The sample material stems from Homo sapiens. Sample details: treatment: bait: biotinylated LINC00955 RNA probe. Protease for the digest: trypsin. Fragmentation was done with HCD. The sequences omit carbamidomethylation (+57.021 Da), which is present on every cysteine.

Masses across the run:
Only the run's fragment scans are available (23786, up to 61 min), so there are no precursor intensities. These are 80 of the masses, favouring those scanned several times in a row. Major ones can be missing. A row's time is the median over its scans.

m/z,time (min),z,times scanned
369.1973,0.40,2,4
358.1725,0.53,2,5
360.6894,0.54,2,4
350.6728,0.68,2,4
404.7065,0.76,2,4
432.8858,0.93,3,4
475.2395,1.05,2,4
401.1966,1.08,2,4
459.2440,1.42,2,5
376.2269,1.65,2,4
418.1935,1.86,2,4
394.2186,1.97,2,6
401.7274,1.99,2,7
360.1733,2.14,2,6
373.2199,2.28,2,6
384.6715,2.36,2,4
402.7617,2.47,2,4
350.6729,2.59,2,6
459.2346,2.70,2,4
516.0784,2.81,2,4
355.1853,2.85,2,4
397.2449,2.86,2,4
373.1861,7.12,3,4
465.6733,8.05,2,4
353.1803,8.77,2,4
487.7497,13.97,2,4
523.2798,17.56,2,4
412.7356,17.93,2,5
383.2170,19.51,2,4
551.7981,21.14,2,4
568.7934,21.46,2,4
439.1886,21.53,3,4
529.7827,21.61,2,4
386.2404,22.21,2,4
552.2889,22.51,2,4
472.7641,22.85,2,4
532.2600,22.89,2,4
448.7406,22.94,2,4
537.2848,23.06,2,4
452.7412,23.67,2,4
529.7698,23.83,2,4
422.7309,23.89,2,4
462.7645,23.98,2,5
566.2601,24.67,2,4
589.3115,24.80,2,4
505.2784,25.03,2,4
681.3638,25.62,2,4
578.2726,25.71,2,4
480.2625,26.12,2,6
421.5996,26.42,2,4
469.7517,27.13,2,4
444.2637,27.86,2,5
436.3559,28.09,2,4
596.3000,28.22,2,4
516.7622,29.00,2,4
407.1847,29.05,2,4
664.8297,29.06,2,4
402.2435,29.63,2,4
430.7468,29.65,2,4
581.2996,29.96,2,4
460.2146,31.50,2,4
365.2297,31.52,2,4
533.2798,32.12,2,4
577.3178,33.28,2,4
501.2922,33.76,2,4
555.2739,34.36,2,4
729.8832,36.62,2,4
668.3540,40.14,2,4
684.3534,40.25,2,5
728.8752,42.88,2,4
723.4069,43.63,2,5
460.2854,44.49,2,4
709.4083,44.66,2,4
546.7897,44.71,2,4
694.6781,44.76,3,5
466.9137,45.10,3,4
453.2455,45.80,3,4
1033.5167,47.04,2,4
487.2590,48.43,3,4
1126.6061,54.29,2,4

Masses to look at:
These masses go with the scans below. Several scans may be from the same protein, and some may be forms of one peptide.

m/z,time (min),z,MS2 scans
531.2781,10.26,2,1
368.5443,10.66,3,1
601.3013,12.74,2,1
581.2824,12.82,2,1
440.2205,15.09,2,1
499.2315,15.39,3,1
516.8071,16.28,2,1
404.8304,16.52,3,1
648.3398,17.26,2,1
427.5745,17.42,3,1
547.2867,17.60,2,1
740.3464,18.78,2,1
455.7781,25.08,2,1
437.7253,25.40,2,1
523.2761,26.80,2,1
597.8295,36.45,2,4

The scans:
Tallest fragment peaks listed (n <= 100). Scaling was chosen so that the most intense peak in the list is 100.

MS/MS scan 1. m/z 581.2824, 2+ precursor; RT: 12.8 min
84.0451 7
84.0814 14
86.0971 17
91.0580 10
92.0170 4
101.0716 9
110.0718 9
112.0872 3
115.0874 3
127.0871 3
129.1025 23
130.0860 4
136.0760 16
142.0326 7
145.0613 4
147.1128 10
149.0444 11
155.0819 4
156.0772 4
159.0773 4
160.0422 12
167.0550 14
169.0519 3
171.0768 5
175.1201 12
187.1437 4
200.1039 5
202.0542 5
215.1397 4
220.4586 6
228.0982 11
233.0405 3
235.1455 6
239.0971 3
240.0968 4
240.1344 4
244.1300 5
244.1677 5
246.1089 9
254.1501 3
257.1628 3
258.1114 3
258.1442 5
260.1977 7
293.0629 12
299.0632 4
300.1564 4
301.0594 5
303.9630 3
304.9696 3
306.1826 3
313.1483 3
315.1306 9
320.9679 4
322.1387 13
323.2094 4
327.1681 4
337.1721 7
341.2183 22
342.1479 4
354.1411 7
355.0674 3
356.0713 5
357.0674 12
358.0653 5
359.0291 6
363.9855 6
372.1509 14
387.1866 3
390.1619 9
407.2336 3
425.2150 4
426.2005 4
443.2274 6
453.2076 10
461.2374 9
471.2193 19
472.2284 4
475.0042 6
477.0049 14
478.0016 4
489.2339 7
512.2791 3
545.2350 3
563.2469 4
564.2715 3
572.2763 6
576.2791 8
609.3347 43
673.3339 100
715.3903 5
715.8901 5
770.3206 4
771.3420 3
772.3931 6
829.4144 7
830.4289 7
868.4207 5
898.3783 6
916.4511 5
Assigned peaks: 147.11 = y1; 576.28 = y6; 673.33 = y7; 337.17 = y7++; 772.39 = y8; 829.41 = y9; 916.45 = y10; 145.06 = b2; 246.11 = b3; 390.16 = b5; 489.23 = b6; 129.10 = y1-H2O; 130.09 = y1-NH3; 244.13 = y3-NH3; 512.28 = y6-CH4SO; 609.33 = y7-CH4SO; 228.10 = b3-H2O; 315.13 = b4-H2O; 372.15 = b5-H2O; 471.22 = b6-H2O; 461.24 = a6; 572.28 = p-H2O++; 254.15 = internal GVP; 342.15 = internal PPM[+15.9949]; 84.08 = imm K-NH3
Top candidate: SGTSGVPPM[+15.9949]AGGK 0.99

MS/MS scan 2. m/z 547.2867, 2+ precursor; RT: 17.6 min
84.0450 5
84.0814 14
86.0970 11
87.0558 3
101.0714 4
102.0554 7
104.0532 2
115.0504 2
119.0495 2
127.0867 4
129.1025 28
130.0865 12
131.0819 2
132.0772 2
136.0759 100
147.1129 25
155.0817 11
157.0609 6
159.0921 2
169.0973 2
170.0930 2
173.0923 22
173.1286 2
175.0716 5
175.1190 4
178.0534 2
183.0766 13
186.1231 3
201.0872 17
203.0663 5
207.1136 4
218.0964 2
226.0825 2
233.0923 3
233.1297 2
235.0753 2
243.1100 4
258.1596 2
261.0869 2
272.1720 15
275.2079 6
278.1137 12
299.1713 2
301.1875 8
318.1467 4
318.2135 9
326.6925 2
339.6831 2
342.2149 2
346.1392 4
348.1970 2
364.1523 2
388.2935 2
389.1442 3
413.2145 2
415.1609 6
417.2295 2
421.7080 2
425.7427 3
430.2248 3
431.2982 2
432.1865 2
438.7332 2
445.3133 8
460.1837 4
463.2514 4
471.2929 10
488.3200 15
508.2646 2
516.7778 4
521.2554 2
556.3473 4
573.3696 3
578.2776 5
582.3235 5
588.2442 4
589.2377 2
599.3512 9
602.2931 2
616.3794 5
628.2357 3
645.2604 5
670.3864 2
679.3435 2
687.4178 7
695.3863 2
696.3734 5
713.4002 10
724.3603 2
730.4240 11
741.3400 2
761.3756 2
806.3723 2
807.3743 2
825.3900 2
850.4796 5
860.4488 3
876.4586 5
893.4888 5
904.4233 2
Assigned peaks: 147.11 = y1; 318.21 = y2; 431.30 = y3; 488.32 = y4; 616.38 = y5; 730.42 = y6; 893.49 = y7; 201.09 = b2; 364.15 = b3; 129.10 = y1-H2O; 130.09 = y1-NH3; 301.19 = y2-NH3; 471.29 = y4-NH3; 599.35 = y5-NH3; 713.40 = y6-NH3; 876.46 = y7-NH3; 438.73 = y7-NH3++; 183.08 = b2-H2O; 346.14 = b3-H2O; 460.18 = b4-H2O; 588.24 = b5-H2O; 645.26 = b6-H2O; 102.06 = a1; 173.09 = a2; 243.11 = internal NQ; 278.11 = internal YN; 299.17 = internal QGL; 342.21 = internal GLK[+43.0058]; 413.21 = internal NQGL; 84.05 = imm E-H2O; 84.08 = imm K-NH3; 86.10 = imm L/I; 87.06 = imm N; 101.07 = imm Q; 136.08 = imm Y
Top candidate: EAYNQGLK[+43.0058]K 0.90

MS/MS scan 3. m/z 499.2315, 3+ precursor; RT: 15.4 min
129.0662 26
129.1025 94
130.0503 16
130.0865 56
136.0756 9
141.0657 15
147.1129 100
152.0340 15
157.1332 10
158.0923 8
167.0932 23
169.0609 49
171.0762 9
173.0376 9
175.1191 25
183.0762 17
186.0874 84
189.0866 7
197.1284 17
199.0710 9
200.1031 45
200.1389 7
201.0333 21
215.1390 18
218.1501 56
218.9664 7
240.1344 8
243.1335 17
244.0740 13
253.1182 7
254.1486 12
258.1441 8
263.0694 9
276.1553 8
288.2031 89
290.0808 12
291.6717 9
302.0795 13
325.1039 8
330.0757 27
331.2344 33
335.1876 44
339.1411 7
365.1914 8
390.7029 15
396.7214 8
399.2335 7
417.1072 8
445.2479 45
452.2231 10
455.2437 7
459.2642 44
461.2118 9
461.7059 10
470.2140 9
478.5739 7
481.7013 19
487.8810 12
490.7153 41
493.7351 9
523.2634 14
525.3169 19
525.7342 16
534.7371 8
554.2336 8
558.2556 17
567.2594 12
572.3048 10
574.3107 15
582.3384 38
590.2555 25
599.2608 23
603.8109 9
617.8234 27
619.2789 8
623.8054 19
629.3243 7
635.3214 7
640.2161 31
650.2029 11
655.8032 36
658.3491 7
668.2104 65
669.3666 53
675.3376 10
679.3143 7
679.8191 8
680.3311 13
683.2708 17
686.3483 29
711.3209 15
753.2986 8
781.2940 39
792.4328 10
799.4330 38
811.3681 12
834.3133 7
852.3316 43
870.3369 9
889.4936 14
Assigned peaks: 147.11 = y1; 276.16 = y2; 554.23 = y4; 683.27 = y5; 811.37 = y6; 470.21 = y7++; 534.74 = y8++; 599.26 = y9++; 655.80 = y10++; 186.09 = b2; 129.10 = y1-H2O; 130.09 = y1-NH3; 258.14 = y2-H2O; 619.28 = y5-CH4SO; 461.21 = y7-H2O++; 461.71 = y7-NH3++; 525.73 = y8-H2O++; 567.26 = y9-CH4SO++; 590.26 = y9-H2O++; 623.81 = y10-CH4SO++; 711.32 = y11-NH3++; 169.06 = b2-NH3; 158.09 = a2
Top candidate: GQIEEQKEM[+15.9949]MEK 0.55; alternatively GQIEEQKEMM[+15.9949]EK 0.45
These differ only in where the modification sits.

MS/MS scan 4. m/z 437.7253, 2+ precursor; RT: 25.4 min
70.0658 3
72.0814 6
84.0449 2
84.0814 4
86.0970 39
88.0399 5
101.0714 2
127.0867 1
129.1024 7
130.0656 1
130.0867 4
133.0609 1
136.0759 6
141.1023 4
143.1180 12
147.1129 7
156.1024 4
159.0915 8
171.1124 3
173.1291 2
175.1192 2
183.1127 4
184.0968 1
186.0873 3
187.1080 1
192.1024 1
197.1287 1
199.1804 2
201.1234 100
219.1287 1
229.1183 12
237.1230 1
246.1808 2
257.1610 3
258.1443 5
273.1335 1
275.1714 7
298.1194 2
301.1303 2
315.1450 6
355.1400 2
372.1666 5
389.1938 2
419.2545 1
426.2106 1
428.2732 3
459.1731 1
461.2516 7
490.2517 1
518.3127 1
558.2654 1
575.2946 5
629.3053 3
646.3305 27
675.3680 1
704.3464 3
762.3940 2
Assigned peaks: 147.11 = y1; 275.17 = y2; 461.25 = y3; 575.29 = y4; 646.33 = y5; 229.12 = b2; 129.10 = y1-H2O; 130.09 = y1-NH3; 257.16 = y2-H2O; 258.14 = y2-NH3; 558.27 = y4-NH3; 629.31 = y5-NH3; 88.04 = a1; 201.12 = a2; 186.09 = internal AN; 273.13 = internal NW-CO; 301.13 = internal NW; 315.15 = internal WQ; 372.17 = internal ANW; 84.04 = imm Q-NH3; 84.08 = imm K-NH3; 86.10 = imm L/I; 101.07 = imm Q; 159.09 = imm W
Top candidate: DIANWQK 0.99

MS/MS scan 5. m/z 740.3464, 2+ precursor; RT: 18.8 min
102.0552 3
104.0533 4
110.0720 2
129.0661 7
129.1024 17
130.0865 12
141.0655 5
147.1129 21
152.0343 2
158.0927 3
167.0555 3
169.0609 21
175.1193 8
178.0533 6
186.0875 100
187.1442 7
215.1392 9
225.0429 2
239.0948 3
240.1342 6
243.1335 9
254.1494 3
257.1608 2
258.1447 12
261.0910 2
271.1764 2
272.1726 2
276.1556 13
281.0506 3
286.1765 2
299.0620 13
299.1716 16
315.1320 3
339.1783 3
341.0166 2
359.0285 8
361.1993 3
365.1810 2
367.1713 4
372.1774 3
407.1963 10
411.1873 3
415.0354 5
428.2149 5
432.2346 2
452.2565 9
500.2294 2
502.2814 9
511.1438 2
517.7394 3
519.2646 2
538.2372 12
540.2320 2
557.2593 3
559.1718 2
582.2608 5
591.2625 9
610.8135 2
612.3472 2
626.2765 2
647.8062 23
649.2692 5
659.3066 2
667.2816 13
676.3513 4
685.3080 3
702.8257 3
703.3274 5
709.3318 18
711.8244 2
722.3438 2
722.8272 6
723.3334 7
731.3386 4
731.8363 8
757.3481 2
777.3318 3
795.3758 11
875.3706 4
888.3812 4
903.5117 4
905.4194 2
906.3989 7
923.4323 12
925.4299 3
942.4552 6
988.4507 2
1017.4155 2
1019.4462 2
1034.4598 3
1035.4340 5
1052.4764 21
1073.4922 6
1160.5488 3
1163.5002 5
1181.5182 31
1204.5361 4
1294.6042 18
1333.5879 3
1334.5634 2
Assigned peaks: 147.11 = y1; 276.16 = y2; 407.20 = y3; 538.24 = y4; 667.28 = y5; 795.38 = y6; 923.43 = y7; 1052.48 = y8; 1181.52 = y9; 591.26 = y9++; 1294.60 = y10; 647.81 = y10++; 186.09 = b2; 299.17 = b3; 428.21 = b4; 557.26 = b5; 942.46 = b8; 1073.49 = b9; 1204.54 = b10; 1333.59 = b11; 129.10 = y1-H2O; 130.09 = y1-NH3; 258.14 = y2-H2O; 649.27 = y5-H2O; 905.42 = y7-H2O; 906.40 = y7-NH3; 1034.46 = y8-H2O; 517.74 = y8-H2O++; 1163.50 = y9-H2O; 582.26 = y9-H2O++; 702.83 = y11-H2O++; 703.33 = y11-NH3++; 169.06 = b2-NH3; 411.19 = b4-NH3; 540.23 = b5-NH3; 925.43 = b8-NH3; 158.09 = a2; 271.18 = a3; 731.34 = p-H2O++; 731.84 = p-NH3++; 215.14 = internal IE-CO; 243.13 = internal IE; 257.16 = internal QK; 261.09 = internal EM; 372.18 = internal IEE; 102.06 = imm E; 104.05 = imm M
Top candidate: GQIEEQKEMMEK 0.99

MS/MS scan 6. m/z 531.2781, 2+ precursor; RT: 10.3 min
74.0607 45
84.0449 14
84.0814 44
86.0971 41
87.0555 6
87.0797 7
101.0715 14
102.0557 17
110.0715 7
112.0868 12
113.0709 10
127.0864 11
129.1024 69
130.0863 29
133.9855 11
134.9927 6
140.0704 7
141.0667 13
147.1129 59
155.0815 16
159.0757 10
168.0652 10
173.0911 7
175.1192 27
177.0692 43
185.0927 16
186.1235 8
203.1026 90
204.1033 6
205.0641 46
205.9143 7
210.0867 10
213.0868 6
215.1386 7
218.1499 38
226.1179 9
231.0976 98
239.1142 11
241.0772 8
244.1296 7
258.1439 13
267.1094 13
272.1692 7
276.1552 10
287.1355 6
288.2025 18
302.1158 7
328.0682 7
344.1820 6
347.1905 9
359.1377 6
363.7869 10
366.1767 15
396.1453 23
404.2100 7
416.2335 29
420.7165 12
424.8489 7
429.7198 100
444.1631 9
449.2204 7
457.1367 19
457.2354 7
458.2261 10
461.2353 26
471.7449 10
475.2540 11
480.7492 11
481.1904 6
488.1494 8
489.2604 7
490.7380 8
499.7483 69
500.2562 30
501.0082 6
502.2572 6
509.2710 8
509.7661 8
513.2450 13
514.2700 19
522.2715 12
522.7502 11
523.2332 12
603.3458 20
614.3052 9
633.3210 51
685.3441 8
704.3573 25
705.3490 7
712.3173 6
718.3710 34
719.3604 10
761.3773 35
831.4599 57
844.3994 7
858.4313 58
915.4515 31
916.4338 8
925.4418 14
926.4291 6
Assigned peaks: 147.11 = y1; 218.15 = y2; 347.19 = y3; 475.25 = y4; 603.35 = y5; 718.37 = y6; 831.46 = y7; 416.23 = y7++; 480.75 = y8++; 231.10 = b2; 344.18 = b3; 844.40 = b7; 915.45 = b8; 458.23 = b8++; 129.10 = y1-H2O; 130.09 = y1-NH3; 457.24 = y4-H2O; 471.74 = y8-H2O++; 213.09 = b2-H2O; 449.22 = b8-H2O++; 74.06 = a1; 203.10 = a2; 522.27 = p-H2O++; 84.04 = imm E-H2O; 84.08 = imm K-NH3; 86.10 = imm L/I; 101.07 = imm Q; 102.06 = imm E; 204.10 = a2 iso1
Top candidate: TELDKQEAK 0.99
Further peaks fit a co-eluting peptide: M[+15.9949]GPGATAGGAEK (2+, m/z 531.75): 205.06 = b2; 276.16 = y2; 302.12 = b3; 359.14 = b4; 461.24 = y5; 633.32 = y7; 704.36 = y8; 761.38 = y9; 858.43 = y10

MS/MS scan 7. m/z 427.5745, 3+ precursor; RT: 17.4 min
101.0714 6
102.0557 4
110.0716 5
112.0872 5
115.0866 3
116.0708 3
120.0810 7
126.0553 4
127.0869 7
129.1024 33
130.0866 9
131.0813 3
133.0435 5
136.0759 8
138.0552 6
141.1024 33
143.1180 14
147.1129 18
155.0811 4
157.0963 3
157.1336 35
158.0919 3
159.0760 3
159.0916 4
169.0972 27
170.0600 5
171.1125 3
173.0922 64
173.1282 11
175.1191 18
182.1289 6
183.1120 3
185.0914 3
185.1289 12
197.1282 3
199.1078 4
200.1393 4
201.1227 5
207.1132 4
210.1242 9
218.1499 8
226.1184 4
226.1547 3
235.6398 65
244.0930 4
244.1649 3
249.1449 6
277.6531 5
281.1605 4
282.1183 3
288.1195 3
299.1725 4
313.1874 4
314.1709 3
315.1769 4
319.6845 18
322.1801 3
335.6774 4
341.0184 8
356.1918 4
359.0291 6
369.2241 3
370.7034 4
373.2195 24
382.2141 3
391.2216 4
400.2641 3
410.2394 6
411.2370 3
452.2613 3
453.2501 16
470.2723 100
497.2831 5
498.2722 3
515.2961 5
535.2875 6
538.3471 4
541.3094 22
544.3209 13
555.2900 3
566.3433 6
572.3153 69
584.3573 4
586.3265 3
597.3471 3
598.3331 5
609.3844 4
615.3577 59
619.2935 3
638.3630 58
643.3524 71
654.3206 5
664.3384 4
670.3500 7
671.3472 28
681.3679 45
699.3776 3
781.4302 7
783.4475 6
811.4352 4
Assigned peaks: 175.12 = y1; 373.22 = y3; 470.27 = y4; 235.64 = y4++; 541.31 = y5; 638.36 = y6; 319.68 = y6++; 315.18 = b3; 158.09 = b3++; 515.30 = b5; 572.32 = b6; 643.35 = b7; 322.18 = b7++; 370.70 = b8++; 811.44 = b9; 356.19 = y3-NH3; 452.26 = y4-H2O; 453.25 = y4-NH3; 411.24 = b4-NH3; 497.28 = b5-H2O; 498.27 = b5-NH3; 249.14 = b5-H2O++; 555.29 = b6-NH3; 277.65 = b6-H2O++; 544.32 = a6; 615.36 = a7; 783.45 = a9; 131.08 = internal GT-CO; 141.10 = internal AP-CO; 159.08 = internal GT; 169.10 = internal AP; 171.11 = internal PT-CO; 173.13 = internal LS-CO; 183.11 = internal LS-H2O; 199.11 = internal PT; 201.12 = internal LS; 226.12 = internal GAP; 112.09 = imm R-NH3
Top candidate: RGTLSGAPAPPTR 0.99

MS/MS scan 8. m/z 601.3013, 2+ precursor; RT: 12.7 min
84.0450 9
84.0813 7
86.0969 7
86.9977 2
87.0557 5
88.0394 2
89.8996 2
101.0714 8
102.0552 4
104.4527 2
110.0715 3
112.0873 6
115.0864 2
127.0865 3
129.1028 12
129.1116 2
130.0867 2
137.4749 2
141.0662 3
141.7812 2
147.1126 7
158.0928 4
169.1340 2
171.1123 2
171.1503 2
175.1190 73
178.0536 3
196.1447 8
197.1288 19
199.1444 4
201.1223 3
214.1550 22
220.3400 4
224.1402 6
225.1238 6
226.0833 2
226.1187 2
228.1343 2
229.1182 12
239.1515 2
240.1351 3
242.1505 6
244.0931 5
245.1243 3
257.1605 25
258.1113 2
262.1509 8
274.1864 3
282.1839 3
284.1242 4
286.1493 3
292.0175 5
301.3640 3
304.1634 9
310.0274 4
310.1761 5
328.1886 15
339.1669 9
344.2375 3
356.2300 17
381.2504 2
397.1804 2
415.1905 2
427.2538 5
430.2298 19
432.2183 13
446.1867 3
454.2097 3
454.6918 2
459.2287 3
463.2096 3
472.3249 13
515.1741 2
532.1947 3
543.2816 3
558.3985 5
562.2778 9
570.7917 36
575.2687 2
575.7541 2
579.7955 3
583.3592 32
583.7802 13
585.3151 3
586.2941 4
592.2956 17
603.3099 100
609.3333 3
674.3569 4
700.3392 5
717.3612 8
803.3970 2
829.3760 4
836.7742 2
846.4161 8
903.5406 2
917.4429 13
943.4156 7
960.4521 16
Assigned peaks: 175.12 = y1; 304.16 = y2; 432.22 = y3; 603.31 = y4; 717.36 = y5; 846.42 = y6; 960.45 = y7; 242.15 = b2; 158.09 = y1-NH3; 286.15 = y2-H2O; 415.19 = y3-NH3; 585.32 = y4-H2O; 586.29 = y4-NH3; 700.34 = y5-NH3; 829.38 = y6-NH3; 943.42 = y7-NH3; 224.14 = b2-H2O; 225.12 = b2-NH3; 339.17 = b3-NH3; 101.07 = a1; 214.16 = a2; 592.30 = p-H2O++; 226.08 = internal NE-H2O; 228.13 = internal LN; 244.09 = internal NE; 258.11 = internal QE; 84.05 = imm E-H2O; 86.10 = imm L/I; 87.06 = imm N; 102.06 = imm E; 112.09 = imm R-NH3
Top candidate: QLNENK[+43.0058]QER 0.90

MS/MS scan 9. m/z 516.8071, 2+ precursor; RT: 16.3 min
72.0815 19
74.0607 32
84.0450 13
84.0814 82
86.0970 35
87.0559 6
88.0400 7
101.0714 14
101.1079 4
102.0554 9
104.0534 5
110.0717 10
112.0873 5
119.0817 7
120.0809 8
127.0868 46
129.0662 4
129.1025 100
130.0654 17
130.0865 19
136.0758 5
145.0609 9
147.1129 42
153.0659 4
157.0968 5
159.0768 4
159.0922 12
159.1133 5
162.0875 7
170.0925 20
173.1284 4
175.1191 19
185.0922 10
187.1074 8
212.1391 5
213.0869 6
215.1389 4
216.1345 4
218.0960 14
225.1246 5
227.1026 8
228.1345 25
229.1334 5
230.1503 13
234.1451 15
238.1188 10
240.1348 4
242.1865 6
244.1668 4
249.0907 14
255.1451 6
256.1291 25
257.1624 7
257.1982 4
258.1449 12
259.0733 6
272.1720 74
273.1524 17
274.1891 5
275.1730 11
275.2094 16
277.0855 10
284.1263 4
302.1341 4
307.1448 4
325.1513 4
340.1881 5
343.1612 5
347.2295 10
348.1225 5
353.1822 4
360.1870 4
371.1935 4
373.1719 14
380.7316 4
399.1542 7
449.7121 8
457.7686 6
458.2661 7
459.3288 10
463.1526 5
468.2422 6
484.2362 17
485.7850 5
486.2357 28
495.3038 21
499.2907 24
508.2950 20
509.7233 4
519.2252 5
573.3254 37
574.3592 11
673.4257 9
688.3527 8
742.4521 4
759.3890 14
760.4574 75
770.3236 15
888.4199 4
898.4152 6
Assigned peaks: 147.11 = y1; 275.21 = y2; 459.33 = y4; 574.36 = y5; 673.43 = y6; 760.46 = y7; 380.73 = y7++; 273.15 = b2; 360.19 = b3; 129.10 = y1-H2O; 130.09 = y1-NH3; 257.20 = y2-H2O; 742.45 = y7-H2O; 457.77 = y8-NH3++; 255.15 = b2-H2O; 256.13 = b2-NH3; 343.16 = b3-NH3; 371.19 = b7-NH3++; 74.06 = a1; 508.30 = p-NH3++; 284.13 = internal SVD-H2O; 302.13 = internal SVD; 373.17 = internal SVDA; 72.08 = imm V; 84.08 = imm K-NH3; 86.10 = imm L/I; 88.04 = imm D; 101.11 = imm K; 458.27 = y8-NH3++ iso1
Top candidate: TK[+43.0058]SVDALKK 0.85

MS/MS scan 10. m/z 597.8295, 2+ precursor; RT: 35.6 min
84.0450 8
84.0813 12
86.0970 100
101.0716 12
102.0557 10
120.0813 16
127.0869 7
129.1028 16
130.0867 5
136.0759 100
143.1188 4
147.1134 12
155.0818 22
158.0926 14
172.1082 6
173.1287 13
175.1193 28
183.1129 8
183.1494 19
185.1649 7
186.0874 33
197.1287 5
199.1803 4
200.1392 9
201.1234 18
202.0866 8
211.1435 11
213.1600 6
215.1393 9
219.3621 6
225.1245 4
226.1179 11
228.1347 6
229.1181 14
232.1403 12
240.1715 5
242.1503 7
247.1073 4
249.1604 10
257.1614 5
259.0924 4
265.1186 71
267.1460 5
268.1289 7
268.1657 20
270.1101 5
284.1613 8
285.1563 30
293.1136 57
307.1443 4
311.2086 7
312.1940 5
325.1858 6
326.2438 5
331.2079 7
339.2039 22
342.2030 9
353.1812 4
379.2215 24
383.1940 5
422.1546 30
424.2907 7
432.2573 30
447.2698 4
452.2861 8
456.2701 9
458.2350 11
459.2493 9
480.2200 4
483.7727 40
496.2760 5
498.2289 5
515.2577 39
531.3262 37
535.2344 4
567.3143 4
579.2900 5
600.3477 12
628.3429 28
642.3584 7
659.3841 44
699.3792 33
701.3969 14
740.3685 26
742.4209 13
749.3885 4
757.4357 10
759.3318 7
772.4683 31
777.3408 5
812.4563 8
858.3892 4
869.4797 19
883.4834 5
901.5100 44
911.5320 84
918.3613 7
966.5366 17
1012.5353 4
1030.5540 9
Assigned peaks: 175.12 = y1; 458.24 = y4; 515.26 = y5; 628.34 = y6; 699.38 = y7; 812.46 = y8; 869.48 = y9; 966.54 = y10; 483.77 = y10++; 229.12 = b2; 383.19 = b4; 496.28 = b5; 567.31 = b6; 158.09 = y1-NH3; 498.23 = y5-NH3; 201.12 = a2; 242.15 = internal GLA; 268.17 = internal PGL; 270.11 = internal DPG; 325.19 = internal LGPG; 339.20 = internal PGLA; 452.29 = internal PGLAL; 84.05 = imm E-H2O; 86.10 = imm L/I; 102.06 = imm E
Top candidate: LDPGLALGPGER 0.99
Further peaks fit a co-eluting peptide: YEELQVTVGR (2+, m/z 597.31): 232.14 = y2; 293.11 = b2; 331.21 = y3; 422.15 = b3; 432.26 = y4; 531.33 = y5; 659.38 = y6; 772.47 = y7; 901.51 = y8; 1030.55 = y9

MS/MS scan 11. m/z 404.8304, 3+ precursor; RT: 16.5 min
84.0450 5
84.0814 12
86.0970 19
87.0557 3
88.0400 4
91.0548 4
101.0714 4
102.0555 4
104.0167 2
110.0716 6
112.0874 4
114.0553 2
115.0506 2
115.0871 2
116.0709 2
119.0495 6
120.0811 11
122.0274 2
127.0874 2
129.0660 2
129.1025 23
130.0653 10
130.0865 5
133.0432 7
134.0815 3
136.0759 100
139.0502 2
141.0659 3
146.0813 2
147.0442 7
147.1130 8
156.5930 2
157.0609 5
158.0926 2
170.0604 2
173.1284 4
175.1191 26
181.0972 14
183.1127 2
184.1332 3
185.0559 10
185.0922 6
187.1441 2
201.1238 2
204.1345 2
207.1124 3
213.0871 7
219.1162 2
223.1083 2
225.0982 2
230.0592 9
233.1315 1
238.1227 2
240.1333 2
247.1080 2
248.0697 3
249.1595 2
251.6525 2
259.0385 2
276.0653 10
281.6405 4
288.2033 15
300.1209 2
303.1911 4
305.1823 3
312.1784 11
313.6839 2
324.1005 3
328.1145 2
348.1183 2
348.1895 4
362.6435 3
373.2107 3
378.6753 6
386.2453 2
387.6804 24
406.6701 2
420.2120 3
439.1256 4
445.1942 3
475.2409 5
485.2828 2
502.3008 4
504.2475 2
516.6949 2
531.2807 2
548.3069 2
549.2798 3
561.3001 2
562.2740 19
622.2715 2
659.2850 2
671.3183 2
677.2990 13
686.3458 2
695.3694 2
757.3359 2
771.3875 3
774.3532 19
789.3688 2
Assigned peaks: 175.12 = y1; 312.18 = y2; 156.59 = y2++; 475.24 = y3; 238.12 = y3++; 562.27 = y4; 281.64 = y4++; 677.30 = y5; 774.35 = y6; 387.68 = y6++; 445.19 = y7++; 324.10 = b2; 439.13 = b3; 158.09 = y1-NH3; 659.29 = y5-H2O; 378.68 = y6-H2O++; 516.69 = y8-NH3++; 185.09 = internal DP-CO; 213.09 = internal DP; 248.07 = internal CD-CO; 276.07 = internal CD; 300.12 = internal PDS; 328.11 = internal DPD; 88.04 = imm D; 110.07 = imm H; 112.09 = imm R-NH3; 133.04 = imm C(cam); 136.08 = imm Y
Top candidate: YCDPDSYHR 0.99

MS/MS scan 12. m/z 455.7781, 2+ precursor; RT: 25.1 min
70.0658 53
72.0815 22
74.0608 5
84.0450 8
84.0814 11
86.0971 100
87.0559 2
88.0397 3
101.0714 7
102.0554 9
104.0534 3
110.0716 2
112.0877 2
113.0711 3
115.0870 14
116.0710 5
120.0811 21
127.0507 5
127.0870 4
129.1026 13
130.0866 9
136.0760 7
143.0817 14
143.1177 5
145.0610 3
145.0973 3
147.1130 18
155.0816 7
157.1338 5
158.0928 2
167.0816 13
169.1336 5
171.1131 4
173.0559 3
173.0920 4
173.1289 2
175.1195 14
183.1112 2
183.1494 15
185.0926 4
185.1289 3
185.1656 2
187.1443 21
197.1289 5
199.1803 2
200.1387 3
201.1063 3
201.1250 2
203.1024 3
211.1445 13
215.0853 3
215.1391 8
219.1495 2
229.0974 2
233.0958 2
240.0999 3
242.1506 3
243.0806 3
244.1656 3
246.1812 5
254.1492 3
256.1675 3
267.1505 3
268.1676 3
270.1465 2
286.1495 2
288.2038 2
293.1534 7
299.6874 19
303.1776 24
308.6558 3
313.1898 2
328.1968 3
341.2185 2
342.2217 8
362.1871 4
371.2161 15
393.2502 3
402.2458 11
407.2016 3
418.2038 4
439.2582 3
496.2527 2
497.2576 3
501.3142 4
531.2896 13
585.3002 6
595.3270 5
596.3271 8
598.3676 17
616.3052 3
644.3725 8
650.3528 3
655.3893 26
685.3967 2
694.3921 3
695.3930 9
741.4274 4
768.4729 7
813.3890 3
Assigned peaks: 175.12 = y1; 303.18 = y3; 402.25 = y4; 501.31 = y5; 598.37 = y6; 299.69 = y6++; 655.39 = y7; 328.20 = y7++; 768.47 = y8; 143.08 = b2; 256.17 = b3; 313.19 = b4; 158.09 = y1-NH3; 286.15 = y3-NH3; 115.09 = a2; 127.09 = internal GP-CO; 143.12 = internal LG-CO; 155.08 = internal GP; 157.13 = internal AL-CO; 169.13 = internal PV-CO; 171.11 = internal LG; 185.13 = internal AL; 197.13 = internal PV; 242.15 = internal ALG; 254.15 = internal GPV; 268.17 = internal LGP; 70.07 = imm P; 72.08 = imm V; 86.10 = imm L/I; 112.09 = imm R-NH3
Top candidate: AALGPVVGAR 0.99

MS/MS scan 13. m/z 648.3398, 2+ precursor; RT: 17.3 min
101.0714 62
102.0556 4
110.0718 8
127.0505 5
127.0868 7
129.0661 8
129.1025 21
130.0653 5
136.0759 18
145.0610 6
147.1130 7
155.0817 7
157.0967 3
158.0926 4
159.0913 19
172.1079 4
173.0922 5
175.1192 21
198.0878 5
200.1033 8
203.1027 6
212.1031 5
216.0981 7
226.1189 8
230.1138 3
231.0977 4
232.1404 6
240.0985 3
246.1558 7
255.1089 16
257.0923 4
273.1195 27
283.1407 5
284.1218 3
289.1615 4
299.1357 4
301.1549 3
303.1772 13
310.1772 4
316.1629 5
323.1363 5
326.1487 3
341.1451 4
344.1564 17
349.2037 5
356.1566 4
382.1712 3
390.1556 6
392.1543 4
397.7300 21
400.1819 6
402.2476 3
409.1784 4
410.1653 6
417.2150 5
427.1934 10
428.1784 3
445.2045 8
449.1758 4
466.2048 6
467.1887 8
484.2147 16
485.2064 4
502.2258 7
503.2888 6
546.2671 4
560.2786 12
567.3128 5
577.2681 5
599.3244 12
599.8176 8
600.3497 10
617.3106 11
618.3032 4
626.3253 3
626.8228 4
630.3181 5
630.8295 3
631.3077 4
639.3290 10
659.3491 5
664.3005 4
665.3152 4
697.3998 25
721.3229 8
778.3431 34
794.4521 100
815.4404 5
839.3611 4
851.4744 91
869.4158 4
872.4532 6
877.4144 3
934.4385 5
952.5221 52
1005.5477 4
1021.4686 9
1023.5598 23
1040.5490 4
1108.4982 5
Assigned peaks: 175.12 = y1; 246.16 = y2; 303.18 = y3; 402.25 = y4; 503.29 = y5; 600.35 = y6; 697.40 = y7; 349.20 = y7++; 794.45 = y8; 397.73 = y8++; 851.47 = y9; 952.52 = y10; 1023.56 = y11; 145.06 = b2; 273.12 = b3; 344.16 = b4; 445.20 = b5; 502.23 = b6; 158.09 = y1-NH3; 1005.55 = y11-H2O; 567.31 = y12-H2O++; 127.05 = b2-H2O; 255.11 = b3-H2O; 326.15 = b4-H2O; 427.19 = b5-H2O; 428.18 = b5-NH3; 484.21 = b6-H2O; 877.41 = b10-NH3; 316.16 = a4; 639.33 = p-H2O++; 127.09 = internal GP-CO; 129.07 = internal GA; 129.10 = internal VG-CO; 155.08 = internal GP; 157.10 = internal VG; 172.11 = internal QA-CO; 173.09 = internal AT; 198.09 = internal SQ-H2O; 200.10 = internal QA; 212.10 = internal ATG-H2O; 216.10 = internal SQ; 230.11 = internal ATG; 101.07 = imm Q
Top candidate: GSQATGPPPTVGAR 0.99

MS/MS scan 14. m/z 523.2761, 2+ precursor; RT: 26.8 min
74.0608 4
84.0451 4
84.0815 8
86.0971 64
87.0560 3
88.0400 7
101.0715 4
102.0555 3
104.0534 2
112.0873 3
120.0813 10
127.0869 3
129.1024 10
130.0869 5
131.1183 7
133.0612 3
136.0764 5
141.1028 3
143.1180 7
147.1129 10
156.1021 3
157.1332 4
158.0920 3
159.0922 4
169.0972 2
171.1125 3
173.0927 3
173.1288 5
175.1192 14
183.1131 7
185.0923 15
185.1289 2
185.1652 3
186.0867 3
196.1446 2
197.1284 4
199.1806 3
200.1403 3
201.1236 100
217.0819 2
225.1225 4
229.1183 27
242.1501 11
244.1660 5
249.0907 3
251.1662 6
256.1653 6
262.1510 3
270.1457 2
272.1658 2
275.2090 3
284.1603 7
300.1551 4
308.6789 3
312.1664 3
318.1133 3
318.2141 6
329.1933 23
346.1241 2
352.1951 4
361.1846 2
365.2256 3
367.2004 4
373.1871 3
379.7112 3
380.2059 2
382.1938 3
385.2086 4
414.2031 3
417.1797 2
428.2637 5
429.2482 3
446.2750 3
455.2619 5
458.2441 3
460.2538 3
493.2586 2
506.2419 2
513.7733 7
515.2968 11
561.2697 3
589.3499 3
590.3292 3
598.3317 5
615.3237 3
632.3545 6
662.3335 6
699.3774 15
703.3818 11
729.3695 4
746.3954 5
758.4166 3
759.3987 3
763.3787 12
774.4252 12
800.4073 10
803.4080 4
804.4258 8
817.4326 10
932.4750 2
Against scan 4, this peptide measures about 171.10 Da heavier. Recurring here: that scan's b2 and y1. Moved by the same mass: scan 4's y2 to 446.28 (y3 here), y3 to 632.35 (y4 here), y4 to 746.40 (y5 here), y5 to 817.43 (y6 here).
Assigned peaks: 147.11 = y1; 318.21 = y2; 446.28 = y3; 632.35 = y4; 746.40 = y5; 817.43 = y6; 229.12 = b2; 300.16 = b3; 414.20 = b4; 129.10 = y1-H2O; 130.09 = y1-NH3; 428.26 = y3-H2O; 429.25 = y3-NH3; 615.32 = y4-NH3; 729.37 = y5-NH3; 800.41 = y6-NH3; 88.04 = a1; 201.12 = a2; 157.13 = internal IA-CO; 158.09 = internal AN-CO; 185.13 = internal IA; 186.09 = internal AN; 84.05 = imm Q-NH3; 84.08 = imm K-NH3; 86.10 = imm L/I; 87.06 = imm N; 101.07 = imm Q; 159.09 = imm W
Top candidate: DIANWQK[+43.0058]K 0.90

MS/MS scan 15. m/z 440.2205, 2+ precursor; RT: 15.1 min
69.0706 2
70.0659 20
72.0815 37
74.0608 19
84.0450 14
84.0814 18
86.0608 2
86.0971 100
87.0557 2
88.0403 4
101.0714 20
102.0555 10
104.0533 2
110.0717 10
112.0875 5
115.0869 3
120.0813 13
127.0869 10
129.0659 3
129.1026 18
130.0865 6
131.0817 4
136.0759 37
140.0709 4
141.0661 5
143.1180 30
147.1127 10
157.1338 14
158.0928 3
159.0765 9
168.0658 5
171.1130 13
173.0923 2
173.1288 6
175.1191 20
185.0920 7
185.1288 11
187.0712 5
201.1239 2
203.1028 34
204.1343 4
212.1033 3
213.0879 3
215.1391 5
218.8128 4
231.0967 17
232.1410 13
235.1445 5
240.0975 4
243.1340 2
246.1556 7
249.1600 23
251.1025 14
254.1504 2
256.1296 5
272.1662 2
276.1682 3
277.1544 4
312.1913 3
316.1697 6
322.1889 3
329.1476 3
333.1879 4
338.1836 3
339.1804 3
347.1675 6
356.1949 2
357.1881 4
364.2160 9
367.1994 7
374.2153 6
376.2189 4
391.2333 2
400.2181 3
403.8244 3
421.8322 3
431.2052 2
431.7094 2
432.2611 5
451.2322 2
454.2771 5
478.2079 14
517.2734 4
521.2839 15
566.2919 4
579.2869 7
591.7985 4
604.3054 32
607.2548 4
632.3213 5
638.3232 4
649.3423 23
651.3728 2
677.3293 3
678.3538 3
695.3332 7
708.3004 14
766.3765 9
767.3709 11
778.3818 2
Assigned peaks: 175.12 = y1; 246.16 = y2; 374.22 = y3; 521.28 = y4; 649.34 = y5; 778.38 = y6; 231.10 = b2; 158.09 = y1-NH3; 357.19 = y3-NH3; 632.32 = y5-NH3; 213.09 = b2-H2O; 74.06 = a1; 203.10 = a2; 431.71 = p-NH3++; 84.05 = imm E-H2O; 101.07 = imm Q; 102.06 = imm E; 112.09 = imm R-NH3; 120.08 = imm F
Top candidate: TEQFQAR 0.99

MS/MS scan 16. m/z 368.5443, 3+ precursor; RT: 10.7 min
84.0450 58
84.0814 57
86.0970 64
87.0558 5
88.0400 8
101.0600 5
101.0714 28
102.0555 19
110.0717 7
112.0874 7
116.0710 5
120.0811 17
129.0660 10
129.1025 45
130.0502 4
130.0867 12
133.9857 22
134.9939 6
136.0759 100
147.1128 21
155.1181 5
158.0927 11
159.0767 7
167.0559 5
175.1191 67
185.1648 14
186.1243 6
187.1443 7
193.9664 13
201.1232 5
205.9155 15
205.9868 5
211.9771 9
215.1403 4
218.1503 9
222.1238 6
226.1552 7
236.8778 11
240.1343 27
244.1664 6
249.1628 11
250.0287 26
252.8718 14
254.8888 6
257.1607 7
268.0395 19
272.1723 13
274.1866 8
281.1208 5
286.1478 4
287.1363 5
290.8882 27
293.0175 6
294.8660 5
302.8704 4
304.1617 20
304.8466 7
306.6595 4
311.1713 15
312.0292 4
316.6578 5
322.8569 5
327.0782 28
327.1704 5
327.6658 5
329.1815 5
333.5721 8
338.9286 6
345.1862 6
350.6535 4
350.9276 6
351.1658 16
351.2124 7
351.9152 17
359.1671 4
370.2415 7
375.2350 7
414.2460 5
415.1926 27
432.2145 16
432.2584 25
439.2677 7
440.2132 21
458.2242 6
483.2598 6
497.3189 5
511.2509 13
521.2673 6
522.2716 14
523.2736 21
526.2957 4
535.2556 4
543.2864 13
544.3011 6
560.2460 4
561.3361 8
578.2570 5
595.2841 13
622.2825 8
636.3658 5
Assigned peaks: 175.12 = y1; 274.19 = y2; 375.24 = y3; 432.26 = y4; 257.16 = b2; 370.24 = b3; 544.30 = b5; 158.09 = y1-NH3; 414.25 = y4-H2O; 543.29 = y5-NH3; 240.13 = b2-NH3; 120.08 = b2-H2O++; 439.27 = b4-H2O; 526.30 = b5-H2O; 287.14 = internal QGT; 311.17 = internal QLS-H2O; 329.18 = internal QLS; 84.05 = imm Q-NH3; 84.08 = imm K-NH3; 86.10 = imm L/I; 101.07 = imm Q; 112.09 = imm R-NH3
Top candidate: KQLSSQGTVR 0.99

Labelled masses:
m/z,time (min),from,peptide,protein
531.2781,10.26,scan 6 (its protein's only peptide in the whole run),TELDKQEAK,MED26 (rests on one peptide)
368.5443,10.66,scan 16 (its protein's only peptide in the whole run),KQLSSQGTVR,MKRN2 (rests on one peptide)
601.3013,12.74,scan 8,QLNENK[+43.0058]QER,U2AF2
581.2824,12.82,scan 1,SGTSGVPPM[+15.9949]AGGK,KIFC1
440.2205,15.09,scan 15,TEQFQAR,ESF1
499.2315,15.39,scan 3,GQIEEQKEM[+15.9949]MEK (site uncertain),PRPF6
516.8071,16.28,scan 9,TK[+43.0058]SVDALKK,PRPF6
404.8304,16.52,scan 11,YCDPDSYHR,U2AF2
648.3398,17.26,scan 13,GSQATGPPPTVGAR,ZNF213
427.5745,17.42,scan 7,RGTLSGAPAPPTR,KIFC1
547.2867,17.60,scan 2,EAYNQGLK[+43.0058]K,PRPF6
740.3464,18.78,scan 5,GQIEEQKEMMEK,PRPF6
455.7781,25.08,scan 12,AALGPVVGAR,ZNF213
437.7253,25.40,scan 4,DIANWQK,PRPF6
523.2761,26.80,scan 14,DIANWQK[+43.0058]K,PRPF6
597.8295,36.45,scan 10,LDPGLALGPGER,KIFC1

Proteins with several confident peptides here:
- Scans 1, 7 and 10: 3 peptides of Kinesin-like protein KIFC1 (KIFC1, Q9BW19). These scans cover residues 117-129, 357-369 and 572-583 of its 673 residues.
- Scans 2, 3, 4, 5, 9 and 14: 5 peptides of Pre-mRNA-processing factor 6 (PRPF6, O94906). These scans cover residues 716-727, 730-738, 828-836 and 918-925 of its 941 residues.
- Scans 8 and 11: 2 peptides of Splicing factor U2AF 65 kDa subunit (U2AF2, P26368). These scans cover residues 10-18 and 463-471 of its 475 residues.
- Scans 12 and 13: 2 peptides of Zinc finger protein 213 (ZNF213, O14771). These scans cover residues 148-161 and 288-297 of its 459 residues.